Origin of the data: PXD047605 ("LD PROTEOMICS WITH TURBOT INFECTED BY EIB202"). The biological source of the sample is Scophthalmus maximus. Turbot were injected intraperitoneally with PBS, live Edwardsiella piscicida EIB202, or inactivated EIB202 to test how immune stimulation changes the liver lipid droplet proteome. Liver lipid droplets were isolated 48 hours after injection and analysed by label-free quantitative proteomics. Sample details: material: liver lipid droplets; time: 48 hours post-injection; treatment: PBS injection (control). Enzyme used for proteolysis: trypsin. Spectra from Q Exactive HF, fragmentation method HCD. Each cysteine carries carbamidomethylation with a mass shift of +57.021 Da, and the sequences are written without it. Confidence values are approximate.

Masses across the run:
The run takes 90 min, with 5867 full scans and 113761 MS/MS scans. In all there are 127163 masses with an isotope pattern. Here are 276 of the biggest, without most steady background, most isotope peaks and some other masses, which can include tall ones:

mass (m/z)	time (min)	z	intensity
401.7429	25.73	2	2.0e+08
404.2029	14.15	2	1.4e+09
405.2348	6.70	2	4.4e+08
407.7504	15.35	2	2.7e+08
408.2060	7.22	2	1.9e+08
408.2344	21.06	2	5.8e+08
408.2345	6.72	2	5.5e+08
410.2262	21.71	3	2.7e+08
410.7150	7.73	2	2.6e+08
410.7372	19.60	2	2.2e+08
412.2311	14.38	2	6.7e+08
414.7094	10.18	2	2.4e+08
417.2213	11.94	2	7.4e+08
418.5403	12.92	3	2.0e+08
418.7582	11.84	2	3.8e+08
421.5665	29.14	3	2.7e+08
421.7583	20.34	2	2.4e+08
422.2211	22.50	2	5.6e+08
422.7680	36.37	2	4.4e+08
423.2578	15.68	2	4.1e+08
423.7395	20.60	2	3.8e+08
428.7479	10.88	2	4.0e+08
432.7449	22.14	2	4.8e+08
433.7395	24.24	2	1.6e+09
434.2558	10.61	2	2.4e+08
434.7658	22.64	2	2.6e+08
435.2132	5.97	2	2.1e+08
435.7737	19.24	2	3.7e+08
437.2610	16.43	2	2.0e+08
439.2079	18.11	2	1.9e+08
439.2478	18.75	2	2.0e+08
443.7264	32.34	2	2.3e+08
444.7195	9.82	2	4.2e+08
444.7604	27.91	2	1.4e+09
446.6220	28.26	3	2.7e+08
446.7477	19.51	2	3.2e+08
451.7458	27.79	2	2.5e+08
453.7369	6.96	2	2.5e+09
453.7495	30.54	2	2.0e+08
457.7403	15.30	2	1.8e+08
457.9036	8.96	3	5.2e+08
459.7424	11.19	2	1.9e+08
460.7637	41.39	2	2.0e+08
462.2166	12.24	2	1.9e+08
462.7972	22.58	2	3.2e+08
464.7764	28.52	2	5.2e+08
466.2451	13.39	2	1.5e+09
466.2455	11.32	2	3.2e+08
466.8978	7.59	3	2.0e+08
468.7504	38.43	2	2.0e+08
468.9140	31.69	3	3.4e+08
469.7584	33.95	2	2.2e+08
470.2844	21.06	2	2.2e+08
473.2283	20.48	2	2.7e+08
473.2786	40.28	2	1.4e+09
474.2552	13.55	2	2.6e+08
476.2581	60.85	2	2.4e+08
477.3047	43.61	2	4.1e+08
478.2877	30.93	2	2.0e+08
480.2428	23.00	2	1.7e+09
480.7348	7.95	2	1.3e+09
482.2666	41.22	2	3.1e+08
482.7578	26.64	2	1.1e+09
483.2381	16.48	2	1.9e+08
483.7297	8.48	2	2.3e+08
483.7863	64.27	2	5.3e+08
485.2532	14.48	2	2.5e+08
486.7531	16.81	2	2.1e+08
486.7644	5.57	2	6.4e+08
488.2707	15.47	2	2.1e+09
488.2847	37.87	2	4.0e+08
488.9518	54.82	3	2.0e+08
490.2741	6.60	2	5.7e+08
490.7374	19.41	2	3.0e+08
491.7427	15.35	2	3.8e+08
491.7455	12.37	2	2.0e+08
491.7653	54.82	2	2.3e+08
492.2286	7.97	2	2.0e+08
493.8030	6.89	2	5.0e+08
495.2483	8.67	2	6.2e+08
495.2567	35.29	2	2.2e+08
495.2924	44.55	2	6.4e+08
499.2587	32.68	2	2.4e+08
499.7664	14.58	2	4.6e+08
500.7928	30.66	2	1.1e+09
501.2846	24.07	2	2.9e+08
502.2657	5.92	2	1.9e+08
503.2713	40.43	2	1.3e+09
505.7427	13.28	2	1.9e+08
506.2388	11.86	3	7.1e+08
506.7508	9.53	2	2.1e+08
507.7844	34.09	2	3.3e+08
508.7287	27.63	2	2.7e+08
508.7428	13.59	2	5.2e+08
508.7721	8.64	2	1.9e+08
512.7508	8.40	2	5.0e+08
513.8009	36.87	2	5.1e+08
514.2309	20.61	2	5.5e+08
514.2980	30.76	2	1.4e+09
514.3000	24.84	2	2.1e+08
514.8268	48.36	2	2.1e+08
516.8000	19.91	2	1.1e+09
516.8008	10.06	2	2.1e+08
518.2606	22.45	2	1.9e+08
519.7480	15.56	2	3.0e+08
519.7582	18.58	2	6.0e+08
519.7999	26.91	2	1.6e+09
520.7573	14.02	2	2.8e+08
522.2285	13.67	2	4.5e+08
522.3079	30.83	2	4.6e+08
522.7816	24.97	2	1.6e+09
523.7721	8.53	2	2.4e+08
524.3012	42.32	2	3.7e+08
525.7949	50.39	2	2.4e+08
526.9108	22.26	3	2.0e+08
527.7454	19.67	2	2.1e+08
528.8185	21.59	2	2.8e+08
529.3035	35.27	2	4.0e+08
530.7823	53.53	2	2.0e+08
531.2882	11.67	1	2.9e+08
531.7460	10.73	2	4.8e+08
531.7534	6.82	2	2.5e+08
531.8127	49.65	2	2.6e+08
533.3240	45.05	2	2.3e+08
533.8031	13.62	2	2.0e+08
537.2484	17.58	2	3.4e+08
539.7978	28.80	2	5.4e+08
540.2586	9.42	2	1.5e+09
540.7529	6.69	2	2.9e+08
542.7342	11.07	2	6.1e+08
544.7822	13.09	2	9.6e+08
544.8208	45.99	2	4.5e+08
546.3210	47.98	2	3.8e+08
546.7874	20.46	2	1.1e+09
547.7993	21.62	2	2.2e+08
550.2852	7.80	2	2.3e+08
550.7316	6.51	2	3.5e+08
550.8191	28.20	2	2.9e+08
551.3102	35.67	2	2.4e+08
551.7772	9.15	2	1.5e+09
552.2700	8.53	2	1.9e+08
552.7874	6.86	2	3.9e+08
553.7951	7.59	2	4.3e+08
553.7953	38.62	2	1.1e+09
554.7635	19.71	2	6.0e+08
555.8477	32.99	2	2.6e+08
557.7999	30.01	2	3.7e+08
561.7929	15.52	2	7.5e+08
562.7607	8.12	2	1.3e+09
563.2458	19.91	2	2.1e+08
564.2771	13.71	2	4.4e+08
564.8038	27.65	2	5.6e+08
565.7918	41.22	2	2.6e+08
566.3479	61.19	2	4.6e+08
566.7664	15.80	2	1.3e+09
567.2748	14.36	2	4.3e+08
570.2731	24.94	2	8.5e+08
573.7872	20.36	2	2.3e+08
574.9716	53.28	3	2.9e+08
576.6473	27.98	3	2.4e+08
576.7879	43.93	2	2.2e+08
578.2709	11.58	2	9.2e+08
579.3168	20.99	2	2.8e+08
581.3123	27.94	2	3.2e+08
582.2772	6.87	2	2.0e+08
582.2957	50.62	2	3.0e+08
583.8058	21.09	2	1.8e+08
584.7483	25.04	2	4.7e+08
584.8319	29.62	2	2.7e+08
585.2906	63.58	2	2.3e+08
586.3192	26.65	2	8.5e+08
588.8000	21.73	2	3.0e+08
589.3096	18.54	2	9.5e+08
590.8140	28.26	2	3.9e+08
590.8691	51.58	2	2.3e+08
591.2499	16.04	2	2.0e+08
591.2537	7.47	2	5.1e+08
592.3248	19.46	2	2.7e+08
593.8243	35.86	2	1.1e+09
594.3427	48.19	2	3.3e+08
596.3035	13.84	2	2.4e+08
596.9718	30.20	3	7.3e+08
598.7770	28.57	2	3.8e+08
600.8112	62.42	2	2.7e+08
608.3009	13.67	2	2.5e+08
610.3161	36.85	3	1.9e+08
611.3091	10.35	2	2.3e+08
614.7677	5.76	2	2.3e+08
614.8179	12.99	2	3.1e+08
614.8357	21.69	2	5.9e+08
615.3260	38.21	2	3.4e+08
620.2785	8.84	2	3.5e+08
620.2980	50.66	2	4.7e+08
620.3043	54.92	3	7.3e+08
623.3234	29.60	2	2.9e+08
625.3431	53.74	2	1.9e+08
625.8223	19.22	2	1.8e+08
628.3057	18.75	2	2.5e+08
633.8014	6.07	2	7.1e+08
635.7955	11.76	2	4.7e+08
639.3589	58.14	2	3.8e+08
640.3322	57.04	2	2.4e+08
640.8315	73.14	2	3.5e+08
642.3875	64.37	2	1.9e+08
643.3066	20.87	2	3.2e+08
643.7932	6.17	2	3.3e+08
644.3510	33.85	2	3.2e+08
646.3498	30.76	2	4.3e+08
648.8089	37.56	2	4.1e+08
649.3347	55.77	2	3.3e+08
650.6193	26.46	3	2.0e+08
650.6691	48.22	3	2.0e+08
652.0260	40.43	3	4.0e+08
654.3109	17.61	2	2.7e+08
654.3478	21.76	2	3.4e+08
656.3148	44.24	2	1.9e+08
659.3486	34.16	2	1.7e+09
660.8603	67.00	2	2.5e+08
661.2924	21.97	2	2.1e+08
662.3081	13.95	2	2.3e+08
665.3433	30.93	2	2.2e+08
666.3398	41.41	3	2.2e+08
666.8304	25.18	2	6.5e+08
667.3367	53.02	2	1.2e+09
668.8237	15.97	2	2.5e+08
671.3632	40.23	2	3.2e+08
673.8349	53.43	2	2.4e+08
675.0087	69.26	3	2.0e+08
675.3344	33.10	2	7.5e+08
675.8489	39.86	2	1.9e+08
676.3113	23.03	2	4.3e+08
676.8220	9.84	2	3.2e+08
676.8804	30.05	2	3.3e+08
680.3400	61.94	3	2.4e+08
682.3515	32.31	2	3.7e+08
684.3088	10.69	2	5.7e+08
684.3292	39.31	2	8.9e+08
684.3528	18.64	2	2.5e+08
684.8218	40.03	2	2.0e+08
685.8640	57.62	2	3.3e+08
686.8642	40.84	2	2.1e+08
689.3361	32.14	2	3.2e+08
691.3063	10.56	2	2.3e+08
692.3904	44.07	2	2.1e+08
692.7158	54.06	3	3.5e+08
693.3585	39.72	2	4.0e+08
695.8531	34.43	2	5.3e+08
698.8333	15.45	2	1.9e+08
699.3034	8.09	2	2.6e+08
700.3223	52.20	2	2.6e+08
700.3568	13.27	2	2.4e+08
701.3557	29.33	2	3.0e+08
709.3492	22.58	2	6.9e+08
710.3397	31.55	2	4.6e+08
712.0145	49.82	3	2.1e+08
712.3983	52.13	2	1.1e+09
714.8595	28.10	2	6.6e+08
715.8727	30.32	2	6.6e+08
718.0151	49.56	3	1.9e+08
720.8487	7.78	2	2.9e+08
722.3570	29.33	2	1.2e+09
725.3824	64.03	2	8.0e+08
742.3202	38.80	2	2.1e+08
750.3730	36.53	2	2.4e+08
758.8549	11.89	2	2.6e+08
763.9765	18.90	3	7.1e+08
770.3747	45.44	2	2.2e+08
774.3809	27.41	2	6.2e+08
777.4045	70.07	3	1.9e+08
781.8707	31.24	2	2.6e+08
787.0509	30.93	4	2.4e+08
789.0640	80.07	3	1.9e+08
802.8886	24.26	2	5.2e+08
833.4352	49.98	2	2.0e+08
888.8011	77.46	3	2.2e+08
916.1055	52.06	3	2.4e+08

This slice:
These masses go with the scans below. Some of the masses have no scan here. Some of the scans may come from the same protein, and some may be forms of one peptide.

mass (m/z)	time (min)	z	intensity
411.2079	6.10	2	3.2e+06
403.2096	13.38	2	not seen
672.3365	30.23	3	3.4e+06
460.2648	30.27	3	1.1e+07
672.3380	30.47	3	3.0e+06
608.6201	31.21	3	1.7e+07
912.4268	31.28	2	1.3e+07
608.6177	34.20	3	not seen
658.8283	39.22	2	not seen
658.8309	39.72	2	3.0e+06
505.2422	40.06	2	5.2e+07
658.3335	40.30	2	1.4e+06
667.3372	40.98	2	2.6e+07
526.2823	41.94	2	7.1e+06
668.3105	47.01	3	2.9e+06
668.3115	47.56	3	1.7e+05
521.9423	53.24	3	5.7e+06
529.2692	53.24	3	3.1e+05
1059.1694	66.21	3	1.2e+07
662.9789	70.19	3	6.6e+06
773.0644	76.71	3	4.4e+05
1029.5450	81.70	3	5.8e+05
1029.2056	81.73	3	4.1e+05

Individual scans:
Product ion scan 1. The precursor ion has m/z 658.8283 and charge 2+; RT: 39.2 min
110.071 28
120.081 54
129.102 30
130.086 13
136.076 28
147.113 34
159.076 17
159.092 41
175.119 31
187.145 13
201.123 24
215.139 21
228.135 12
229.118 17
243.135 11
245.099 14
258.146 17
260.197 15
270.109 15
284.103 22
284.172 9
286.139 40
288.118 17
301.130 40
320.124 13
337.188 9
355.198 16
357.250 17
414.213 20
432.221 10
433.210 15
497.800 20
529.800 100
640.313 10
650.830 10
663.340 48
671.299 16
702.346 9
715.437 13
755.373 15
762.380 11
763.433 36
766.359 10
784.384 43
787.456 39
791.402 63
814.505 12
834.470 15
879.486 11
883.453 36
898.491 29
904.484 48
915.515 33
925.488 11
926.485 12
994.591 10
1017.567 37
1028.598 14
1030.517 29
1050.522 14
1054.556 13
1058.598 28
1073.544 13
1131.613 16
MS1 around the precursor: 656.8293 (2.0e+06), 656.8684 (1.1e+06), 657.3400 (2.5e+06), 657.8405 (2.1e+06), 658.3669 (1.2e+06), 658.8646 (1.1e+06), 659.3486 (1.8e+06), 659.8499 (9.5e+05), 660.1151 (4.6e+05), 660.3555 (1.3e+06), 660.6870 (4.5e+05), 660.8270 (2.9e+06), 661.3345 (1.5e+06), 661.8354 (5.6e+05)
First choice: FN[Deamidated]GYAPSVGYLK 0.85; else DGLFVLEEEHK via the M+1 peak 0.05
Source protein: alcohol dehydrogenase (NADP(+)) (tat, A0A8D3E3R1)
Identified fragments (first sequence):
120.08 immonium F
763.43 y(7)
147.11 y(1)
129.10 y(1)-H2O
136.08 immonium Y
260.20 y(2)
834.47 y(8)
130.09 y(1)-NH3
320.12 b(3)
1054.56 y(10)

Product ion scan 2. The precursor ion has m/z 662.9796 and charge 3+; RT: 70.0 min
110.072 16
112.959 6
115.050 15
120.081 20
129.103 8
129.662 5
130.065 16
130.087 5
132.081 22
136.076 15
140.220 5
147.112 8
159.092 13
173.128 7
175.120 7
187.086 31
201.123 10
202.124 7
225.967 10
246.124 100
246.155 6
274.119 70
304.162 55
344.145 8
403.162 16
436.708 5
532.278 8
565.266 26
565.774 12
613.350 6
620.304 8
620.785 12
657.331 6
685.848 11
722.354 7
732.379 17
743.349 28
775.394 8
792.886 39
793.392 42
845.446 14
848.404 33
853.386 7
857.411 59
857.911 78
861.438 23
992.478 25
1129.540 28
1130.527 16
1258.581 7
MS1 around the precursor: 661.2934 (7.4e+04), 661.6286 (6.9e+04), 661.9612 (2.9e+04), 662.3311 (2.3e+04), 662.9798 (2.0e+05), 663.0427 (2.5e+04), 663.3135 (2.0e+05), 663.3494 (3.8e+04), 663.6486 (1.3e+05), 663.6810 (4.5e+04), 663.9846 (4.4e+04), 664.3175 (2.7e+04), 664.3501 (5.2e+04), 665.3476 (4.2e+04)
First choice: SWEVDLQHMESLIDER 0.99
Source protein: alcohol dehydrogenase (NADP(+)) (tat, A0A8D3E3R1)
Identified fragments:
246.12 a(2)
857.91 y(14)++ iso1
274.12 b(2)
857.41 y(14)++
304.16 y(2)
793.39 y(13)++ iso1
792.89 y(13)++
848.40 y(14)-H2O++
1129.54 y(9)
743.35 y(12)++
565.27 y(9)++
992.48 y(8)
861.44 y(7)
732.38 y(6)
110.07 immonium H
403.16 b(3)
159.09 immonium W
620.79 y(10)-NH3++
685.85 y(11)++
201.12 int SL
532.28 y(4)
344.15 int EVD
620.30 y(10)-H2O++
175.12 y(1)
173.13 int SL-CO

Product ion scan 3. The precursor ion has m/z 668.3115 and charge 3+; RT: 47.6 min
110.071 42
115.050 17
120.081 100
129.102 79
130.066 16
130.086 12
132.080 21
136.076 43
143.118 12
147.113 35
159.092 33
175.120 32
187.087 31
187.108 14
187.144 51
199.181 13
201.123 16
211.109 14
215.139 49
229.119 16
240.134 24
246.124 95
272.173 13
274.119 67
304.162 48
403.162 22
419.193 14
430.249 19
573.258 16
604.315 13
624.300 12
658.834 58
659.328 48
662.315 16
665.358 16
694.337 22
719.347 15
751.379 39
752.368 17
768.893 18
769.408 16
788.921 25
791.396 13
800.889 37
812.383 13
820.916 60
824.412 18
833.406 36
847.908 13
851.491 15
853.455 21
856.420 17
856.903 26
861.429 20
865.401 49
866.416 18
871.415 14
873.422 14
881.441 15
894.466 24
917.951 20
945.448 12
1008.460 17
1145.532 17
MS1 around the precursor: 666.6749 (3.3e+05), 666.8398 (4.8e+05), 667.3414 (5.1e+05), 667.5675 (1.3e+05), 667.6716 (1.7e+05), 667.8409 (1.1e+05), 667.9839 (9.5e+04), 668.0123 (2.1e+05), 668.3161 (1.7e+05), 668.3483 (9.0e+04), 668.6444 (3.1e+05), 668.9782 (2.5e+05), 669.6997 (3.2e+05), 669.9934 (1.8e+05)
Against scan 2, this peptide measures about 16.00 Da heavier. Recurring here: scan 2's b(2), b(3), y(1), y(2) and y(7). Shifted by that mass, divided by the ion's charge: that scan's y(8) to 1008.46, y(9) to 1145.53, y(9)++ to 573.26, y(13)++ to 800.89, y(14)++ to 865.40.
First choice: SWEVDLQHM[Oxidation]ESLIDER 0.99
Source protein: alcohol dehydrogenase (NADP(+)) (tat, A0A8D3E3R1)
Identified fragments:
246.12 a(2)
274.12 b(2)
865.40 y(14)++
304.16 y(2)
110.07 immonium H
800.89 y(13)++
833.41 y(14)-CH4SO++
159.09 immonium W
175.12 y(1)
856.90 y(14)-NH3++
403.16 b(3)
861.43 y(7)
1145.53 y(9)
1008.46 y(8)
662.32 parent-H2O+++
573.26 y(9)++
419.19 y(3)

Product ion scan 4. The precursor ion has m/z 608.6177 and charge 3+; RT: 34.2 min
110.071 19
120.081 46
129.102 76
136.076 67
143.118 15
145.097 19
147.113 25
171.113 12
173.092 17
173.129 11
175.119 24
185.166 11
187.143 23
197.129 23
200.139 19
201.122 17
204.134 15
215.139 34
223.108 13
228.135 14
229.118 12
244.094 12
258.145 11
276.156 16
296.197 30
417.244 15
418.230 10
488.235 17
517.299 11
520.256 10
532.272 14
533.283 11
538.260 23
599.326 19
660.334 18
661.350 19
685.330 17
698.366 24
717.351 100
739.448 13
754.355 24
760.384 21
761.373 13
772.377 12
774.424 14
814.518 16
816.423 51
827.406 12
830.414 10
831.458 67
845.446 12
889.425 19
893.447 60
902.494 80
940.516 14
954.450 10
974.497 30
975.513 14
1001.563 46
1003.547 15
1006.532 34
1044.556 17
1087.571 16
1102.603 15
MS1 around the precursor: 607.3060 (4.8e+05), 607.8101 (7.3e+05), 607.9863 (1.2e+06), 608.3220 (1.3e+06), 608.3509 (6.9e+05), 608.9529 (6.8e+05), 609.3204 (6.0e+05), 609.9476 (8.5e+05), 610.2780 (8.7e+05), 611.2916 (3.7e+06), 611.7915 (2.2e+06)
First choice: HIDTAFSYENEVDVGK 0.99
Source protein: alcohol dehydrogenase (NADP(+)) (tat, A0A8D3E3R1)
Identified fragments:
129.10 y(1)-H2O
136.08 immonium Y
120.08 immonium F
147.11 y(1)
754.36 b(7)-H2O
538.26 b(5)
760.38 y(7)
110.07 immonium H
889.43 y(8)
685.33 b(6)
204.13 y(2)
517.30 y(5)
418.23 y(4)
520.26 b(5)-H2O
Likely interfering peptide: NLTAHVEAGIVGQDLER (3+), giving y(1) 175.12, b(2) 228.14, y(3) 417.24, y(4) 532.27, y(5) 660.33, y(6) 717.35, y(7) 816.42, b(9) 893.45, b(10) 1006.53

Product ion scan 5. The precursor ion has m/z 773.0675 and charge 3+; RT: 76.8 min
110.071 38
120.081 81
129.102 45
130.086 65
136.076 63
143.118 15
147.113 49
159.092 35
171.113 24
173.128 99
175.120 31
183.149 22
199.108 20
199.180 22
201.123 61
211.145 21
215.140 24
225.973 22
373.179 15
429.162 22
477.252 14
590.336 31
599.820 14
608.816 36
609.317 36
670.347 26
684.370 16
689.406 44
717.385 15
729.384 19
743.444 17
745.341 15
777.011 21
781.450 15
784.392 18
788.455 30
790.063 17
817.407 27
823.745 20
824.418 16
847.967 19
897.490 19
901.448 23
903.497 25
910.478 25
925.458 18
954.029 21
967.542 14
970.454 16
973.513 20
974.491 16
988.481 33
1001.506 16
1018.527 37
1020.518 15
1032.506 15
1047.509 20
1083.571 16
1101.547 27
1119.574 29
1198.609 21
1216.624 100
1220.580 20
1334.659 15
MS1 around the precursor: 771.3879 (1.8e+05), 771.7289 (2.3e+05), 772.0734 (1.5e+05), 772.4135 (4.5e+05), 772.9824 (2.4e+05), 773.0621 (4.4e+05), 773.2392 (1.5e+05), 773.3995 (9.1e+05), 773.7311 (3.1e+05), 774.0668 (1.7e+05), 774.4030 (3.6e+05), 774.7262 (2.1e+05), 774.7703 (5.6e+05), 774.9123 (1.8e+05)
First choice: SIGDPTVFGNLPTDDVVLQAMK 0.99
Source protein: alcohol dehydrogenase (NADP(+)) (tat, A0A8D3E3R1)
Identified fragments:
1216.62 y(11)
173.13 a(2)
120.08 immonium F
130.09 y(1)-NH3
201.12 b(2)
147.11 y(1)
129.10 y(1)-H2O
689.41 y(6)
1018.53 y(9)
609.32 y(11)++ iso1
608.82 y(11)++
988.48 b(10)
590.34 y(5)
788.46 y(7)
1119.57 y(10)
1101.55 b(11)
817.41 b(8)
670.35 b(7)
903.50 y(8)
171.11 int IG
183.15 int LP-CO
429.16 int PTDD
211.15 int LP
1198.61 b(12)
199.11 int PT
1001.51 y(9)-NH3
970.45 b(10)-H2O
824.42 y(15)++
143.12 int IG-CO
373.18 b(4)
599.82 y(11)-H2O++
477.25 y(4)

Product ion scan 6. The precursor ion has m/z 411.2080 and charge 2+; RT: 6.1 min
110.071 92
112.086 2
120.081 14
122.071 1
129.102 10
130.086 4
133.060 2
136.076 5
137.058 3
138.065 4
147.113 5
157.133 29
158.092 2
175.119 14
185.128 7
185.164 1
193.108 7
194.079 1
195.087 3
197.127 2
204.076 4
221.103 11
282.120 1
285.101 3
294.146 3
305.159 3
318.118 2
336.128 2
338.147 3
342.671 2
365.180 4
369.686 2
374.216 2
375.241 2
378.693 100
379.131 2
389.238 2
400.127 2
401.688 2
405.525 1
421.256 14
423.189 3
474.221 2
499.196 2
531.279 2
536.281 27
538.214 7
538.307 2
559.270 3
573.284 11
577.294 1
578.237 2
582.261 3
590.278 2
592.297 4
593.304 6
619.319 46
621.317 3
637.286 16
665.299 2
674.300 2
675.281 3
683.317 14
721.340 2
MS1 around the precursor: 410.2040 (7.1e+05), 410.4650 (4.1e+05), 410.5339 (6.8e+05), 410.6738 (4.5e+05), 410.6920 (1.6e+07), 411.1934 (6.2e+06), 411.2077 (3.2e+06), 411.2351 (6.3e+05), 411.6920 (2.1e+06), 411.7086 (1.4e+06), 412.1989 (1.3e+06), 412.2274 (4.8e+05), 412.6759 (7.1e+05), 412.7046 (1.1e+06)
First choice: AIVDEM[Oxidation]K 0.90
Source protein: alcohol dehydrogenase (NADP(+)) (tat, A0A8D3E3R1)
Identified fragments:
157.13 a(2)
637.29 y(5)
573.28 y(5)-CH4SO
129.10 y(1)-H2O
185.13 b(2)
538.21 y(4)
147.11 y(1)
130.09 y(1)-NH3
294.15 y(2)
423.19 y(3)
474.22 y(4)-CH4SO

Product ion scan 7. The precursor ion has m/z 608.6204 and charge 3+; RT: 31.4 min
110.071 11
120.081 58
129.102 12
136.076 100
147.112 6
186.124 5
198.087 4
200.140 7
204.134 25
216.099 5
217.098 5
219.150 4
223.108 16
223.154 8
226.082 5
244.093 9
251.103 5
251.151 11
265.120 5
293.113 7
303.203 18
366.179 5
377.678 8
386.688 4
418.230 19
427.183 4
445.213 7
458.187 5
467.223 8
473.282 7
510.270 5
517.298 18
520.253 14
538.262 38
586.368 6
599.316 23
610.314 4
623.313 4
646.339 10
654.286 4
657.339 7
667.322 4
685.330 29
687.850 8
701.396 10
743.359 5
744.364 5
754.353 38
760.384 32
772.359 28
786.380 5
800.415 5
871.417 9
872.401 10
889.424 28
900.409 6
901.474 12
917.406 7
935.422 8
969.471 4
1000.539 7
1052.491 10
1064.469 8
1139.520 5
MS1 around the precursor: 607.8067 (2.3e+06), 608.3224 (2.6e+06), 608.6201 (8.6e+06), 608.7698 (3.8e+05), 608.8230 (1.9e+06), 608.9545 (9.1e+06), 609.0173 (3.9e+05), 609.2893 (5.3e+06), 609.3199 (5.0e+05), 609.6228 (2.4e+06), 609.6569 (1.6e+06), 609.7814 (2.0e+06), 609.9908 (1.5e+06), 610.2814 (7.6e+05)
Same precursor as scan 4, but 3 min earlier. Recurring here: scan 4's b(5), b(6), y(1), y(2), y(4), y(5), y(7) and y(8).
First choice: HIDTAFSYENEVDVGK 0.99
Source protein: alcohol dehydrogenase (NADP(+)) (tat, A0A8D3E3R1)
Identified fragments:
136.08 immonium Y
120.08 immonium F
538.26 b(5)
754.35 b(7)-H2O
760.38 y(7)
685.33 b(6)
889.42 y(8)
772.36 b(7)
204.13 y(2)
418.23 y(4)
303.20 y(3)
517.30 y(5)
223.11 int SY-CO
520.25 b(5)-H2O
129.10 y(1)-H2O
251.15 b(2)
110.07 immonium H
646.34 y(6)
872.40 y(8)-NH3
1052.49 y(9)
244.09 int EN
871.42 y(8)-H2O
377.68 b(7)-H2O++
1064.47 b(9)
935.42 b(8)
467.22 b(4)
223.15 a(2)
293.11 int YE
657.34 a(6)
917.41 b(8)-H2O
445.21 y(8)++
147.11 y(1)
458.19 int NEVD
1139.52 y(10)
366.18 b(3)
744.36 a(7)
226.08 int EN-H2O
186.12 y(2)-H2O
510.27 a(5)
743.36 y(7)-NH3
251.10 int SY
265.12 int YE-CO
667.32 b(6)-H2O
654.29 b(11)++
386.69 b(7)++
Likely interfering peptide: QSVEADIANLR (2+), giving b(2) 216.10, y(4) 473.28, y(5) 586.37, y(6) 701.40, y(8) 901.47, y(9) 1000.54

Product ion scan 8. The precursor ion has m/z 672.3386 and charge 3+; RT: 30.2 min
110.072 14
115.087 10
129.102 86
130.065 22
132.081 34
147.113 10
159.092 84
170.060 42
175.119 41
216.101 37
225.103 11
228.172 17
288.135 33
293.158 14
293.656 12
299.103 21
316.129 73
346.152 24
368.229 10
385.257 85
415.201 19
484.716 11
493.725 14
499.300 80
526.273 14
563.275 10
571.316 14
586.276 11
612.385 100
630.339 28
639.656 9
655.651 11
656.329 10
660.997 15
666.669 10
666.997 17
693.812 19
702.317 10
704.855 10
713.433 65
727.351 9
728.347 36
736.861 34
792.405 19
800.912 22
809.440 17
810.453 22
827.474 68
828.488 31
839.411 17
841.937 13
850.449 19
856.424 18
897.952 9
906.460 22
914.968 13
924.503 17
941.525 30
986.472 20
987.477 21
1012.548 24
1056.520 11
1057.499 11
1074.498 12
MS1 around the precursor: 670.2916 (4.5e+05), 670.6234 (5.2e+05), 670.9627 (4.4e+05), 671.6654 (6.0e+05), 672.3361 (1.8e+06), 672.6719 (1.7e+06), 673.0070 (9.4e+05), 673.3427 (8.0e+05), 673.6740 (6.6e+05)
First choice: WEVKPSEM[Oxidation]ANNTLNPIR 0.99
Source protein: alcohol dehydrogenase (NADP(+)) (tat, A0A8D3E3R1)
Identified fragments:
612.39 y(5)
385.26 y(3)
159.09 immonium W
499.30 y(4)
316.13 b(2)
827.47 y(7)
713.43 y(6)
175.12 y(1)
728.35 y(13)-NH3++
736.86 y(13)++
288.14 a(2)
941.53 y(8)
1012.55 y(9)
810.45 y(7)-NH3
906.46 y(16)-NH3++
800.91 y(14)++
850.45 y(15)++
415.20 b(3)
792.41 y(14)-NH3++
693.81 b(12)-NH3++
856.42 b(7)
924.50 y(8)-NH3
228.17 int VK
493.73 b(8)-NH3++
526.27 b(4)-NH3
914.97 y(16)++
841.94 y(15)-NH3++
1074.50 b(9)
702.32 b(12)++
368.23 y(3)-NH3
666.67 parent-NH3+++

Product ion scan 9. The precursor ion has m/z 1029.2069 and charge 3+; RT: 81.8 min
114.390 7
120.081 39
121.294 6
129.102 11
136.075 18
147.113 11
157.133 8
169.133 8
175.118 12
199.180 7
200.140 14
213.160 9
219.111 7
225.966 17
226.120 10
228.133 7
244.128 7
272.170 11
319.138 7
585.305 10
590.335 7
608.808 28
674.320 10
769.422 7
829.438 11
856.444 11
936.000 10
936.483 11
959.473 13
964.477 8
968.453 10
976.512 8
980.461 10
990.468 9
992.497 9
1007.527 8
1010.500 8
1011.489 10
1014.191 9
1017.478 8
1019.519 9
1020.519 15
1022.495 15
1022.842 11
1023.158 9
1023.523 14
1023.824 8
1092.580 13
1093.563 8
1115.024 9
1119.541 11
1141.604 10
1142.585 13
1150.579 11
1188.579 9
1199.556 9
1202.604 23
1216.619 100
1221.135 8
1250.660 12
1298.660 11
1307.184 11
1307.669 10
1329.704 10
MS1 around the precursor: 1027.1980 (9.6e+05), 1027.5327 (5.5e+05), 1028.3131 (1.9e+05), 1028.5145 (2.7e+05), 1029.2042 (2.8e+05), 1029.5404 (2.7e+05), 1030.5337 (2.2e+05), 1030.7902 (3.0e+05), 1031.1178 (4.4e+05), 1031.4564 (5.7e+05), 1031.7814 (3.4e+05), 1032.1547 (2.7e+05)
Against scan 5, the neutral mass is about 768.42 Da heavier. Recurring here: scan 5's y(1), y(5), y(11) and y(11)++. Shifted by that mass: scan 5's b(4) to 1141.60 (b(11) here).
First choice: DKPMIALSIGDPTVFGNLPTDDVVLQAMK 0.90
Source protein: alcohol dehydrogenase (NADP(+)) (tat, A0A8D3E3R1)
Identified fragments:
1216.62 y(11)
120.08 immonium F
608.81 y(11)++
1023.52 parent-NH3+++
129.10 y(1)-H2O
1150.58 y(22)-NH3++
856.44 b(8)
147.11 y(1)
1141.60 b(11)
1307.67 y(25)++
585.31 b(5)
1329.70 y(12)
226.12 b(2)-H2O
964.48 y(18)-NH3++
769.42 b(7)
590.34 y(5)
319.14 int FGN
244.13 b(2)

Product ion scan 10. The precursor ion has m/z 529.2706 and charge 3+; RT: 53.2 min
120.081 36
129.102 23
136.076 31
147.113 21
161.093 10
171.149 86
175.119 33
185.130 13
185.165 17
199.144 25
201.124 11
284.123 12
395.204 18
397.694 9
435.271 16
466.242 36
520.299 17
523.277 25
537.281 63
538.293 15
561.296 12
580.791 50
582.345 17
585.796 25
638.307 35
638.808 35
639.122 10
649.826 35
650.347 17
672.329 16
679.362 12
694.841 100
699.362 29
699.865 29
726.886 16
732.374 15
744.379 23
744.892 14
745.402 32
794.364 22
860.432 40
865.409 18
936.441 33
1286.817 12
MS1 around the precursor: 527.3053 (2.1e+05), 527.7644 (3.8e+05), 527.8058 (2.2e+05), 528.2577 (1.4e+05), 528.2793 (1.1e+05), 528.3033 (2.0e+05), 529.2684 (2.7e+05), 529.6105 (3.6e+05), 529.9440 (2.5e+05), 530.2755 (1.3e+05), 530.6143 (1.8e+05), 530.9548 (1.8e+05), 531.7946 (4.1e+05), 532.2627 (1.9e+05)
First choice: TSVQGAVEAAIAAGYR, carrying a sodium ion in place of a proton (+21.982 Da) at an undetermined site 0.90
Source protein: alcohol dehydrogenase (NADP(+)) (tat, A0A8D3E3R1)
Identified fragments:
537.28 y(5)
466.24 y(4)
649.83 y(13)++
175.12 y(1)
936.44 b(10)
136.08 immonium Y
699.87 y(14)++ iso1
699.36 y(14)++
585.80 y(12)++
794.36 b(8)
395.20 y(3)
865.41 b(9)
161.09 a(2)

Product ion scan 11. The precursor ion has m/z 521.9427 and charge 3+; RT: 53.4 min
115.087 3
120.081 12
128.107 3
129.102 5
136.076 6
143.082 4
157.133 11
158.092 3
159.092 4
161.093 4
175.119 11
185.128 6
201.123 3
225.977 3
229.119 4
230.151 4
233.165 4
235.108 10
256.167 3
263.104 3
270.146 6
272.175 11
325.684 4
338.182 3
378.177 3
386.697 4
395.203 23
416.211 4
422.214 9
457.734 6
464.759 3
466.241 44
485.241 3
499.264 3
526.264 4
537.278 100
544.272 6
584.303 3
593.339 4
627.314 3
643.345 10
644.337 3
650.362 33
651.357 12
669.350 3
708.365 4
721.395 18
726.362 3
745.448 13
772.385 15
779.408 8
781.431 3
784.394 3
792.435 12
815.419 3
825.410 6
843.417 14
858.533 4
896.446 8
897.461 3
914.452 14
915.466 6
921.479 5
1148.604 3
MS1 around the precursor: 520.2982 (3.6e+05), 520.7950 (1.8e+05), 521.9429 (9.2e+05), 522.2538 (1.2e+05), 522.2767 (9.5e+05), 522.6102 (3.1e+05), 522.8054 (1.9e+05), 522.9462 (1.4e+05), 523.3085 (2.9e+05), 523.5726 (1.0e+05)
Relative to scan 10, this peptide measures about 21.98 Da lighter. Recurring here: scan 10's y(1), y(3), y(4) and y(5). Shifted by that mass: that scan's b(8) to 772.39, b(9) to 843.42, b(10) to 914.45.
First choice: TSVQGAVEAAIAAGYR 0.99
Source protein: alcohol dehydrogenase (NADP(+)) (tat, A0A8D3E3R1)
Identified fragments:
537.28 y(5)
466.24 y(4)
650.36 y(6)
395.20 y(3)
721.40 y(7)
772.39 b(8)
843.42 b(9)
914.45 b(10)
792.44 y(8)
157.13 int AI-CO
175.12 y(1)
643.35 b(7)
896.45 b(10)-H2O
185.13 int AI
825.41 b(9)-H2O
136.08 immonium Y
544.27 b(6)
270.15 b(3)-H2O
921.48 y(9)
229.12 int VE
526.26 b(6)-H2O
416.21 b(4)
161.09 a(2)
143.08 int AA
325.68 y(6)++
815.42 a(9)
115.09 int AA-CO
378.18 y(3)-NH3
338.18 y(2)
256.17 int AAI
158.09 y(1)-NH3
201.12 int VE-CO
1148.60 y(12)

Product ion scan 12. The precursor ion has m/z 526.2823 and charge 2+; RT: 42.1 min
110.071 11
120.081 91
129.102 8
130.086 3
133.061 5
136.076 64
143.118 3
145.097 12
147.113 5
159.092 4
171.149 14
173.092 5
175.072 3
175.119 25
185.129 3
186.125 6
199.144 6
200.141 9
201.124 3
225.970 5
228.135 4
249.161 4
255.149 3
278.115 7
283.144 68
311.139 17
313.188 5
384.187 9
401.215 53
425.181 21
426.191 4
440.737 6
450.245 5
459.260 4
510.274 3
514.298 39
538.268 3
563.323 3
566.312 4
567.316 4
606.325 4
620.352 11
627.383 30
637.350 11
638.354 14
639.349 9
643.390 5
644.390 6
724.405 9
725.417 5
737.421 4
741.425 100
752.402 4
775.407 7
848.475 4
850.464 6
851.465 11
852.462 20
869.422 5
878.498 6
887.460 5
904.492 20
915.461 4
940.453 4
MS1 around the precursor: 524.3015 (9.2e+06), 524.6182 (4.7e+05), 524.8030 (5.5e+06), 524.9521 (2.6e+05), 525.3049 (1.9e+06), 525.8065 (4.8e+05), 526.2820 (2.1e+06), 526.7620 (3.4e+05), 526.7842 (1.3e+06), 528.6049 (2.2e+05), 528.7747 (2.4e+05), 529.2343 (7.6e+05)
First choice: FYNLLPER 0.99
Source protein: alcohol dehydrogenase (NADP(+)) (tat, A0A8D3E3R1)
Identified fragments:
741.43 y(6)
120.08 immonium F
283.14 a(2)
136.08 immonium Y
401.22 y(3)
514.30 y(4)
627.38 y(5)
175.12 y(1)
425.18 b(3)
904.49 y(7)
311.14 b(2)
724.41 y(6)-NH3
384.19 y(3)-NH3
200.14 int NL-CO
278.12 int YN
887.46 y(7)-NH3
228.14 int NL
510.27 a(4)
538.27 b(4)

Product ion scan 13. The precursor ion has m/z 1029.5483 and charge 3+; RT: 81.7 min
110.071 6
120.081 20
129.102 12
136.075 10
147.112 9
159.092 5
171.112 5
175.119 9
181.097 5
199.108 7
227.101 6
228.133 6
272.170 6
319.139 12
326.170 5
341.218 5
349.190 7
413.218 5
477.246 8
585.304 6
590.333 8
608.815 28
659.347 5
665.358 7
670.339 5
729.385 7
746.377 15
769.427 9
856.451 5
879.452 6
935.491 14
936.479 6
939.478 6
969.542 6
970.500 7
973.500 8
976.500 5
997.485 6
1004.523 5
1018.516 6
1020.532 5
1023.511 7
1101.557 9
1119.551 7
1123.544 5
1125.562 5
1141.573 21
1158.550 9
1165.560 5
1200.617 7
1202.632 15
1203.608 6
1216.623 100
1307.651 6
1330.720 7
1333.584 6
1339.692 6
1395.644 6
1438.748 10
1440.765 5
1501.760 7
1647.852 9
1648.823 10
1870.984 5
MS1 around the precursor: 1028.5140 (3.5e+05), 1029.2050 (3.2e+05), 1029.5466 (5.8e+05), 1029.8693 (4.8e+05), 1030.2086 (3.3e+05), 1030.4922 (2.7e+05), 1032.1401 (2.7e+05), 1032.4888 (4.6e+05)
Compared with scan 9, the neutral mass is about 1.02 Da heavier. The peaks in common include scan 9's b(5), b(7), b(8), y(1), y(5), y(11) and y(11)++.
First choice: DKPMIALSIGDPTVFGN[Deamidated]LPTDDVVLQAMK 0.70; else DKPMIALSIGDPTVFGNLPTDDVVLQAMK via the M+1 peak 0.20
Source protein: alcohol dehydrogenase (NADP(+)) (tat, A0A8D3E3R1)
Identified fragments (first sequence):
1216.62 y(11)
608.82 y(11)++
1141.57 b(11)
120.08 immonium F
129.10 y(1)-H2O
1438.75 b(14)
1648.82 y(15)
1101.56 y(10)-H2O
769.43 b(7)
147.11 y(1)
973.50 y(18)++
477.25 y(4)
590.33 y(5)
1501.76 y(14)
1023.51 parent-H2O+++
199.11 int PT
665.36 y(12)++
349.19 y(3)
1018.52 y(9)
227.10 b(2)-NH3
969.54 b(9)
879.45 b(17)++
585.30 b(5)
1339.69 b(13)
181.10 int PT-H2O
856.45 b(8)
326.17 int N[Deamidated]LP
670.34 b(13)++
341.22 int VLQ
413.22 int PMIA
1870.98 b(18)
171.11 int IG

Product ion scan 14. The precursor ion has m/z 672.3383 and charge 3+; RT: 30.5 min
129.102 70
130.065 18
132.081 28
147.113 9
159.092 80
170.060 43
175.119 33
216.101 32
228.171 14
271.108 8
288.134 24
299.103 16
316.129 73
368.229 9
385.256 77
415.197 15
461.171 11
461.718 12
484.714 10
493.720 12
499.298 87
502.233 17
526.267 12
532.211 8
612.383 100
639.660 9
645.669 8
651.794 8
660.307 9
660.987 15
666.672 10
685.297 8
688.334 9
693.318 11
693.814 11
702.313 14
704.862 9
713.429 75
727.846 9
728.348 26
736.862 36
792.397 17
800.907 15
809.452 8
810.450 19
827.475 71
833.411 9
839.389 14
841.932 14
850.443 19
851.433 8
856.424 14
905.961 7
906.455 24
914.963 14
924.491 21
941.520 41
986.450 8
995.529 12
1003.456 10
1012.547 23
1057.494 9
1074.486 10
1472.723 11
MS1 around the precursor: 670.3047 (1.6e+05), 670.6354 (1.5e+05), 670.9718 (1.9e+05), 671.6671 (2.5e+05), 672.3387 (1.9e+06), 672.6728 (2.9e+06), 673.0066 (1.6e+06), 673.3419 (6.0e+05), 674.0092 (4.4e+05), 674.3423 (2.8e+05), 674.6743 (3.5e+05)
Same precursor as scan 8 and at about the same time. Shared peaks include that scan's y(6), y(7), y(8), y(9), y(13)++, y(14)++, y(15)++ and y(16)++.
First choice: WEVKPSEM[Oxidation]ANNTLNPIR 0.99
Source protein: alcohol dehydrogenase (NADP(+)) (tat, A0A8D3E3R1)
Identified fragments:
612.38 y(5)
499.30 y(4)
159.09 immonium W
385.26 y(3)
713.43 y(6)
316.13 b(2)
827.48 y(7)
941.52 y(8)
736.86 y(13)++
175.12 y(1)
728.35 y(13)-NH3++
906.46 y(16)-NH3++
288.13 a(2)
1012.55 y(9)
924.49 y(8)-NH3
850.44 y(15)++
810.45 y(7)-NH3
502.23 b(8)++
792.40 y(14)-NH3++
800.91 y(14)++
415.20 b(3)
914.96 y(16)++
856.42 b(7)
839.39 b(7)-NH3
228.17 int VK
841.93 y(15)-NH3++
702.31 b(12)++
526.27 b(4)-NH3
995.53 y(9)-NH3
493.72 b(8)-NH3++
693.81 b(12)-H2O++ iso1
1472.72 y(13)
461.17 int PSEM[Oxidation]
693.32 b(12)-H2O++
1003.46 b(8)
1074.49 b(9)
704.86 y(13)-CH4SO++
368.23 y(3)-NH3
688.33 y(12)++
651.79 b(11)++
905.96 y(16)-H2O++

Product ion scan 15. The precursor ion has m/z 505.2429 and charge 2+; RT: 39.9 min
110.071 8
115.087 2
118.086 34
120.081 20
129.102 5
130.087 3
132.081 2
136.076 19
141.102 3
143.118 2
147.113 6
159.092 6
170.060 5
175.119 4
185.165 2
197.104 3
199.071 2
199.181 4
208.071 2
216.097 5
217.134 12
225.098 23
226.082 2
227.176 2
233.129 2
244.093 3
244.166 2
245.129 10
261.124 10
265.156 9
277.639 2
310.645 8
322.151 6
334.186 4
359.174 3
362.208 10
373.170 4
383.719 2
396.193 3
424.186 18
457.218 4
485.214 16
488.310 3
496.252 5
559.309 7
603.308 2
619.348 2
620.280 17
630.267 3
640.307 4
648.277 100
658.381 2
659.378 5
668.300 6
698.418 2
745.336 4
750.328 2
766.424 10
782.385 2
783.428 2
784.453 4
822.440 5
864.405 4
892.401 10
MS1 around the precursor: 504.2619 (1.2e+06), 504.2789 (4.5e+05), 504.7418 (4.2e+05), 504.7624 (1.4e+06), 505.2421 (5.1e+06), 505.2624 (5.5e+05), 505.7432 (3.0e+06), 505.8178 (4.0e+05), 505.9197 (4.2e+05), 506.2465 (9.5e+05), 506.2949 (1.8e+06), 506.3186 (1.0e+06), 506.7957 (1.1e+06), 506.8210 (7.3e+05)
First choice: SHPYYPFV 0.99
Source protein: a variant or close relative of alcohol dehydrogenase (NADP(+)) (tat, A0A8D3E3R1)
Identified fragments:
648.28 b(5)
118.09 y(1)
225.10 b(2)
120.08 immonium F
136.08 immonium Y
424.19 int PYY
620.28 a(5)
485.21 b(4)
217.13 int PF-CO
261.12 int PY
892.40 b(7)
362.21 y(3)
245.13 int PF
265.16 y(2)
110.07 immonium H
322.15 b(3)
373.17 b(6)++
864.41 a(7)
457.22 a(4)
745.34 b(6)
630.27 b(5)-H2O
197.10 a(2)
233.13 int PY-CO

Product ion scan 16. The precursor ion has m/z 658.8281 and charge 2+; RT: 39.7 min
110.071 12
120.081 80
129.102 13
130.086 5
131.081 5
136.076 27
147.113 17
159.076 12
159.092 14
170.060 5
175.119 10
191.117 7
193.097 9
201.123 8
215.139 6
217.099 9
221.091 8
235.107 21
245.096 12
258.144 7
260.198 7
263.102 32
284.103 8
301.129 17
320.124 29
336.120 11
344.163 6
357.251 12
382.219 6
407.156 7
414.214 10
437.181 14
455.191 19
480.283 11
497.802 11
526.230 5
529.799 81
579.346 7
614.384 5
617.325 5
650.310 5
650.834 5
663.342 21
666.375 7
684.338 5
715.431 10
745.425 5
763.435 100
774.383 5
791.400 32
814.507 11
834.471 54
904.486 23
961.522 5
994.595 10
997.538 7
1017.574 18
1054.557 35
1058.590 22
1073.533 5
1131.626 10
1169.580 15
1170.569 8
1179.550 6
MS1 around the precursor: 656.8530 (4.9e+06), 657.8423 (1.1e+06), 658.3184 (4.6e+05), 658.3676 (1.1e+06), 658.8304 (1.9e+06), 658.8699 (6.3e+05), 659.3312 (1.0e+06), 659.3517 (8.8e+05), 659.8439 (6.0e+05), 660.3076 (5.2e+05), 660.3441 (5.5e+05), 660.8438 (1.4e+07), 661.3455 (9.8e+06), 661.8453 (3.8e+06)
Same precursor as scan 1 and at about the same time. Recurring here: that scan's b(3), y(1), y(2), y(7), y(8) and y(10).
First choice: FN[Deamidated]GYAPSVGYLK 0.99
Source protein: alcohol dehydrogenase (NADP(+)) (tat, A0A8D3E3R1)
Identified fragments:
763.44 y(7)
120.08 immonium F
834.47 y(8)
1054.56 y(10)
263.10 b(2)
320.12 b(3)
136.08 immonium Y
235.11 a(2)
147.11 y(1)
1169.58 y(11)
129.10 y(1)-H2O
245.10 b(2)-H2O
480.28 y(4)
336.12 int N[Deamidated]GY
193.10 int GY-CO
221.09 int GY
260.20 y(2)
407.16 int N[Deamidated]GYA
579.35 y(5)
997.54 y(9)
666.38 y(6)
382.22 y(7)++
617.33 int PSVGYL
650.31 parent-NH3++
130.09 y(1)-NH3
745.43 y(7)-H2O

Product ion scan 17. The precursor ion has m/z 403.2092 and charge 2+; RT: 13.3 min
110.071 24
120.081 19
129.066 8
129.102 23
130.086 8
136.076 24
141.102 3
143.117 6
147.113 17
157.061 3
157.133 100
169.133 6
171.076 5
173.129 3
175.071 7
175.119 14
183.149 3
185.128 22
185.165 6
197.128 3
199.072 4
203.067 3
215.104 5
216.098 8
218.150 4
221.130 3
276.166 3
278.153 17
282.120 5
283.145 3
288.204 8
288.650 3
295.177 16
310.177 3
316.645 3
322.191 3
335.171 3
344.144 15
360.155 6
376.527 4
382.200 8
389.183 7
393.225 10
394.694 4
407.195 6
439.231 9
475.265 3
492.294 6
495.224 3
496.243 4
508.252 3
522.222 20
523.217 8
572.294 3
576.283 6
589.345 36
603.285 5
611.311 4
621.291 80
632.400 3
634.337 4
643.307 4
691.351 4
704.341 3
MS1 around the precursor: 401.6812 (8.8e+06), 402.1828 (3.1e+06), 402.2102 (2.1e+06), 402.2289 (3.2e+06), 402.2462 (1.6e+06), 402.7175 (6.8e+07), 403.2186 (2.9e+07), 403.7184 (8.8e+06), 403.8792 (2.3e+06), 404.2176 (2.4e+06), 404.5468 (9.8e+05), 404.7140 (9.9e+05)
Relative to scan 6, the neutral mass is about 16.00 Da lighter. Shared peaks include scan 6's b(2) and y(1). Shifted by that mass: that scan's y(2) to 278.15, y(3) to 407.20, y(4) to 522.22, y(5) to 621.29.
First choice: AIVDEMK 0.99
Source protein: alcohol dehydrogenase (NADP(+)) (tat, A0A8D3E3R1)
Identified fragments:
157.13 a(2)
621.29 y(5)
129.10 y(1)-H2O
185.13 b(2)
522.22 y(4)
147.11 y(1)
278.15 y(2)
344.14 int VDE
130.09 y(1)-NH3
389.18 y(3)-H2O
407.20 y(3)
603.29 y(5)-H2O
215.10 int VD
394.69 parent-NH3++

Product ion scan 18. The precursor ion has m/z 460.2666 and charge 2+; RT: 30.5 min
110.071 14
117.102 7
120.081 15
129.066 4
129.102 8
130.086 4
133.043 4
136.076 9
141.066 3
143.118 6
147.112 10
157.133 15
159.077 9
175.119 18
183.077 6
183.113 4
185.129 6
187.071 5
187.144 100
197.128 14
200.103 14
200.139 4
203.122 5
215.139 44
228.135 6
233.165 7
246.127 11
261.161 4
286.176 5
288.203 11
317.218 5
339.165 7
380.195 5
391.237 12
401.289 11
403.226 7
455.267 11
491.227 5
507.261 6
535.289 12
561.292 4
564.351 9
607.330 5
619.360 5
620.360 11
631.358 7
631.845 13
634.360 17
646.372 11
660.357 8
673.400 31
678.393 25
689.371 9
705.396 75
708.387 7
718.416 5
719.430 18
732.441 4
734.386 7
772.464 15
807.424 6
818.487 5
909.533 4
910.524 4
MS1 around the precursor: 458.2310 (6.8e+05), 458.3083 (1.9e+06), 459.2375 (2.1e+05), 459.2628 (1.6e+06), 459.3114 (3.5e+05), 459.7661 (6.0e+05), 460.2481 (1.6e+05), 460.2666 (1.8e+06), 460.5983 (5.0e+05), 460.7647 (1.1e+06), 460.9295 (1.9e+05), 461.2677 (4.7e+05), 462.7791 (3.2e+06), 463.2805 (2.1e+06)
First choice: TLAVSMGIK 0.99
Source protein: alcohol dehydrogenase (NADP(+)) (tat, A0A8D3E3R1)
Identified fragments:
187.14 a(2)
705.40 y(7)
215.14 b(2)
634.36 y(6)
197.13 b(2)-H2O
535.29 y(5)
147.11 y(1)
129.10 y(1)-H2O
317.22 y(3)
818.49 y(8)
286.18 b(3)
130.09 y(1)-NH3

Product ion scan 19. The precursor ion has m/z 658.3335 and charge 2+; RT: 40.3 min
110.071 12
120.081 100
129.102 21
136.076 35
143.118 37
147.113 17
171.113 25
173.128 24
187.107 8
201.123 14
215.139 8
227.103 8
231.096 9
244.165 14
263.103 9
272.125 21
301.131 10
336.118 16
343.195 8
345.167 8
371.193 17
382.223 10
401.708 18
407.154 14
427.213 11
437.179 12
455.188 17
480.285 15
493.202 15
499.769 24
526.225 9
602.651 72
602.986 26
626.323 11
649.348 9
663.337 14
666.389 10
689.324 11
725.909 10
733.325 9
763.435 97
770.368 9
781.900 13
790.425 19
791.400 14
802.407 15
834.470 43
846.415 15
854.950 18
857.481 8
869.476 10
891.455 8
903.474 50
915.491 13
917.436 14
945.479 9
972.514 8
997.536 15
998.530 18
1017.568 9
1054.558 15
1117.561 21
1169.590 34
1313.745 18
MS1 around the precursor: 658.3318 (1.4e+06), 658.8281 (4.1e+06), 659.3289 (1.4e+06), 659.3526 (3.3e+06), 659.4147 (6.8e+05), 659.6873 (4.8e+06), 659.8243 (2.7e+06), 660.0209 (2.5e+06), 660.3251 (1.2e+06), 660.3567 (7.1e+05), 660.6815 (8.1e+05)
Against scan 16, the neutral mass is about 0.99 Da lighter. The peaks in common include scan 16's y(1), y(4), y(6), y(7), y(7)++, y(8), y(9) and y(10).
First choice: FNGYAPSVGYLK 0.90
Source protein: alcohol dehydrogenase (NADP(+)) (tat, A0A8D3E3R1)
Identified fragments:
120.08 immonium F
763.44 y(7)
834.47 y(8)
136.08 immonium Y
129.10 y(1)-H2O
147.11 y(1)
480.29 y(4)
997.54 y(9)
1054.56 y(10)
666.39 y(6)
382.22 y(7)++
301.13 b(3)-H2O
649.35 y(6)-NH3

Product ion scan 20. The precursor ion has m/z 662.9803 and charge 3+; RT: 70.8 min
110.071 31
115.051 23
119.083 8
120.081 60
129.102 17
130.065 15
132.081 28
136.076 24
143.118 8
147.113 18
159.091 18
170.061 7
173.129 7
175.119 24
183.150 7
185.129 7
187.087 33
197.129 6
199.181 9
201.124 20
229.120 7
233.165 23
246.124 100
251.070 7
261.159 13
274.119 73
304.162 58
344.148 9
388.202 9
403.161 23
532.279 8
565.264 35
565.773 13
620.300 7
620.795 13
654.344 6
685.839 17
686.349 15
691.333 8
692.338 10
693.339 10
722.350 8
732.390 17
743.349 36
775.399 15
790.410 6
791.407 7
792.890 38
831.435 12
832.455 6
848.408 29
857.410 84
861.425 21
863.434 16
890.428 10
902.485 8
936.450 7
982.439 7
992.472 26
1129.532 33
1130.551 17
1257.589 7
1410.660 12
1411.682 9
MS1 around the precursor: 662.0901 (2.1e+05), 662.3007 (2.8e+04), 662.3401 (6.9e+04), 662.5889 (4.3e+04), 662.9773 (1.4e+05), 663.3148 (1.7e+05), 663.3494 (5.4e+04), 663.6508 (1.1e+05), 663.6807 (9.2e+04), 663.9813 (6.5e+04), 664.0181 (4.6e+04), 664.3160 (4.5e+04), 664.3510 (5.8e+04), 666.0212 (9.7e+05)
The same precursor as scan 2. Shared peaks include scan 2's y(7), y(8), y(9), y(9)++, y(11)++, y(12)++, y(13)++ and y(14)++.
First choice: SWEVDLQHMESLIDER 0.99
Source protein: alcohol dehydrogenase (NADP(+)) (tat, A0A8D3E3R1)
Identified fragments:
246.12 a(2)
857.41 y(14)++
274.12 b(2)
304.16 y(2)
792.89 y(13)++
743.35 y(12)++
565.26 y(9)++
1129.53 y(9)
110.07 immonium H
848.41 y(14)-H2O++
992.47 y(8)
175.12 y(1)
403.16 b(3)
861.43 y(7)
201.12 int SL
159.09 immonium W
685.84 y(11)++
732.39 y(6)
344.15 int EVD
532.28 y(4)
229.12 int EV
173.13 int SL-CO
1257.59 y(10)

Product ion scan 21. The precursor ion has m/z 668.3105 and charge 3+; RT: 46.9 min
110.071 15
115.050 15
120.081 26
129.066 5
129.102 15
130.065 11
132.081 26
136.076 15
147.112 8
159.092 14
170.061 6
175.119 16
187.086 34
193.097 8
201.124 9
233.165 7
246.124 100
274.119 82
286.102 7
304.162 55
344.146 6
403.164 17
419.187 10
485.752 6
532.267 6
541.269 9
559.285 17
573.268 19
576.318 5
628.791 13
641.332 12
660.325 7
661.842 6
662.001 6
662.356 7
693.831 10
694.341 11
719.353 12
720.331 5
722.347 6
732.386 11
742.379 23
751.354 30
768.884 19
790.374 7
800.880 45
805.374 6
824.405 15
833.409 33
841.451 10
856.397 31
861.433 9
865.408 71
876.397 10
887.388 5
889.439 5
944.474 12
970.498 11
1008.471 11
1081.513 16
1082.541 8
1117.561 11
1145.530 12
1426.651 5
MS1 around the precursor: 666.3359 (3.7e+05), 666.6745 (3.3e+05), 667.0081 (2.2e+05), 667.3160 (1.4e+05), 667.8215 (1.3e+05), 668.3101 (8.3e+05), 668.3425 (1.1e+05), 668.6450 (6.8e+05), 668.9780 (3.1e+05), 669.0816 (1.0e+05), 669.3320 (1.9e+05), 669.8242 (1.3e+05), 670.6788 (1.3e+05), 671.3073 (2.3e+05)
Same precursor as scan 3. The peaks in common include that scan's y(2), y(3), y(7), y(8), y(9), y(9)++, y(13)++ and y(14)++.
First choice: SWEVDLQHM[Oxidation]ESLIDER 0.99
Source protein: alcohol dehydrogenase (NADP(+)) (tat, A0A8D3E3R1)
Identified fragments:
246.12 a(2)
274.12 b(2)
865.41 y(14)++
304.16 y(2)
800.88 y(13)++
833.41 y(14)-CH4SO++
856.40 y(14)-H2O++
751.35 y(12)++
573.27 y(9)++
768.88 y(13)-CH4SO++
403.16 b(3)
175.12 y(1)
110.07 immonium H
159.09 immonium W
628.79 y(10)-NH3++
944.47 y(8)-CH4SO
719.35 y(12)-CH4SO++
1145.53 y(9)
732.39 y(6)
1008.47 y(8)
693.83 y(11)++
419.19 y(3)
201.12 int SL
861.43 y(7)
541.27 y(9)-CH4SO++
661.84 y(11)-CH4SO++
532.27 y(4)
344.15 int EVD

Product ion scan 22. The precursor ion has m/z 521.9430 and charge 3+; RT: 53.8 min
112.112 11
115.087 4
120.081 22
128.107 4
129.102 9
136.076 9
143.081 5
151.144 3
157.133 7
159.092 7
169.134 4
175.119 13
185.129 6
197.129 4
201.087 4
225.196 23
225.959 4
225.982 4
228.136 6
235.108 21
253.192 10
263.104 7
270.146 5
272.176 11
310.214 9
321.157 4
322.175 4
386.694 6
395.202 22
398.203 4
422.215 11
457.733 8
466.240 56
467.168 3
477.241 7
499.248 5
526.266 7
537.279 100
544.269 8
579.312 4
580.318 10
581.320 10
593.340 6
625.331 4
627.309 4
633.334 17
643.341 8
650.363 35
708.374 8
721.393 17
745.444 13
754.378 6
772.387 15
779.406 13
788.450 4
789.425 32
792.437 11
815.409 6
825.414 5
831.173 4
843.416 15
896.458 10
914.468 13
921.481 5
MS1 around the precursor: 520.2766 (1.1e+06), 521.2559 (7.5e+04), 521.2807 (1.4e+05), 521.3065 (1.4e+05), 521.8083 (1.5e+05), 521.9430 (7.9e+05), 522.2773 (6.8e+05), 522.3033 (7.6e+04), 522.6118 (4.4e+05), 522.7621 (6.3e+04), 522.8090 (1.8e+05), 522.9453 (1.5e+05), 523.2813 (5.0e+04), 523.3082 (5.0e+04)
The same precursor as scan 11 and at about the same time. The peaks in common include that scan's y(1), y(3), y(4), y(5), y(6), y(7), y(8) and y(9).
First choice: TSVQGAVEAAIAAGYR 0.99
Source protein: alcohol dehydrogenase (NADP(+)) (tat, A0A8D3E3R1)
Identified fragments:
537.28 y(5)
466.24 y(4)
650.36 y(6)
395.20 y(3)
721.39 y(7)
633.33 y(6)-NH3
843.42 b(9)
772.39 b(8)
914.47 b(10)
175.12 y(1)
792.44 y(8)
896.46 b(10)-H2O
136.08 immonium Y
544.27 b(6)
643.34 b(7)
526.27 b(6)-H2O
157.13 int AI-CO
185.13 int AI
228.14 int VQ
754.38 b(8)-H2O
825.41 b(9)-H2O
143.08 int AA
921.48 y(9)
270.15 b(3)-H2O
201.09 int EA
398.20 b(4)-H2O
625.33 b(7)-H2O
115.09 int AA-CO
321.16 y(2)-NH3

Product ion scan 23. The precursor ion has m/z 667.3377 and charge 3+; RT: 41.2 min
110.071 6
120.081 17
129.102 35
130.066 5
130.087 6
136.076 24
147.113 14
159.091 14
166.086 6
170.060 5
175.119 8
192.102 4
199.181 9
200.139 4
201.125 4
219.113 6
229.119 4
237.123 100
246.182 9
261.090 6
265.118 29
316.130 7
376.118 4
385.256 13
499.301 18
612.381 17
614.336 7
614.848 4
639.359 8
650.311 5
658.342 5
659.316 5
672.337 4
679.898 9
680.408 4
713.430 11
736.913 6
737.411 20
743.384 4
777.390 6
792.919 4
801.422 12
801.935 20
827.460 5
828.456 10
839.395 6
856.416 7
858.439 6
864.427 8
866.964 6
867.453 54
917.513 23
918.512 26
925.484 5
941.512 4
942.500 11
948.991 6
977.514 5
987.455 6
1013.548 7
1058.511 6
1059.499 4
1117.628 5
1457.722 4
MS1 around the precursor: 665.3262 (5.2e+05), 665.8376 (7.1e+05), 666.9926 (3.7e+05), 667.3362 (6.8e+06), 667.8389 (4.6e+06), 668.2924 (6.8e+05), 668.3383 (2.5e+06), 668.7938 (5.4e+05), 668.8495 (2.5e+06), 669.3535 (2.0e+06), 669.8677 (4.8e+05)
Against scan 14, this peptide measures about 15.00 Da lighter. Shared peaks include scan 14's b(2), b(7), y(1), y(3), y(4), y(5) and y(6). Shifted by that mass: scan 14's y(13) to 1457.72.
First choice: WEVKPSEMANN[Deamidated]TLNPIR 0.85; else WEVKPSEMAN[Deamidated]NTLNPIR 0.15
Source protein: alcohol dehydrogenase (NADP(+)) (tat, A0A8D3E3R1)
Identified fragments (first sequence):
499.30 y(4)
612.38 y(5)
159.09 immonium W
385.26 y(3)
942.50 y(8)
713.43 y(6)
828.46 y(7)
175.12 y(1)
856.42 b(7)
316.13 b(2)
1013.55 y(9)
1058.51 b(9)
987.46 b(8)
839.40 b(7)-NH3
925.48 y(8)-NH3
1457.72 y(13)

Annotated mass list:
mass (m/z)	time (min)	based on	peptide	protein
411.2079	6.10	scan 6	AIVDEM[Oxidation]K	tat
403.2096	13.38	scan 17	AIVDEMK	tat
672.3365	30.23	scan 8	WEVKPSEM[Oxidation]ANNTLNPIR	tat
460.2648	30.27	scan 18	TLAVSMGIK	tat
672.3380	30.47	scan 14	WEVKPSEM[Oxidation]ANNTLNPIR	tat
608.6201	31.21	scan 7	HIDTAFSYENEVDVGK	tat
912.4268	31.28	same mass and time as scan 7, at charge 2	HIDTAFSYENEVDVGK	tat
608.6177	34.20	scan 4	HIDTAFSYENEVDVGK	tat
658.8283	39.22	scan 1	FN[Deamidated]GYAPSVGYLK	tat
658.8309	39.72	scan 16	FN[Deamidated]GYAPSVGYLK	tat
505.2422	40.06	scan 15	SHPYYPFV	a variant or close relative of tat
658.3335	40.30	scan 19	FNGYAPSVGYLK	tat
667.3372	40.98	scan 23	WEVKPSEMANN[Deamidated]TLNPIR (site uncertain)	tat
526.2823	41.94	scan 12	FYNLLPER	tat
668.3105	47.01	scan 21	SWEVDLQHM[Oxidation]ESLIDER	tat
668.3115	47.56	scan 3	SWEVDLQHM[Oxidation]ESLIDER	tat
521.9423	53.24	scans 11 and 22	TSVQGAVEAAIAAGYR	tat
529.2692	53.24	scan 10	TSVQGAVEAAIAAGYR and a sodium ion in place of a proton (+21.982 Da), position not fixed by the fragments	tat
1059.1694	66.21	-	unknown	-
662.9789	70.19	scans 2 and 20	SWEVDLQHMESLIDER	tat
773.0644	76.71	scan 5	SIGDPTVFGNLPTDDVVLQAMK	tat
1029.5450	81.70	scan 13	DKPMIALSIGDPTVFGN[Deamidated]LPTDDVVLQAMK (uncertain)	tat
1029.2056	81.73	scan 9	DKPMIALSIGDPTVFGNLPTDDVVLQAMK	tat

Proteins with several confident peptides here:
- Scans 1, 2, 3, 4, 5, 6, 7, 8, 9, 10, 11, 12, 13, 14, 15, 16, 17, 18, 19, 20, 21, 22 and 23: 11 peptides of alcohol dehydrogenase (NADP(+)) (tat, A0A8D3E3R1) or of its close relatives.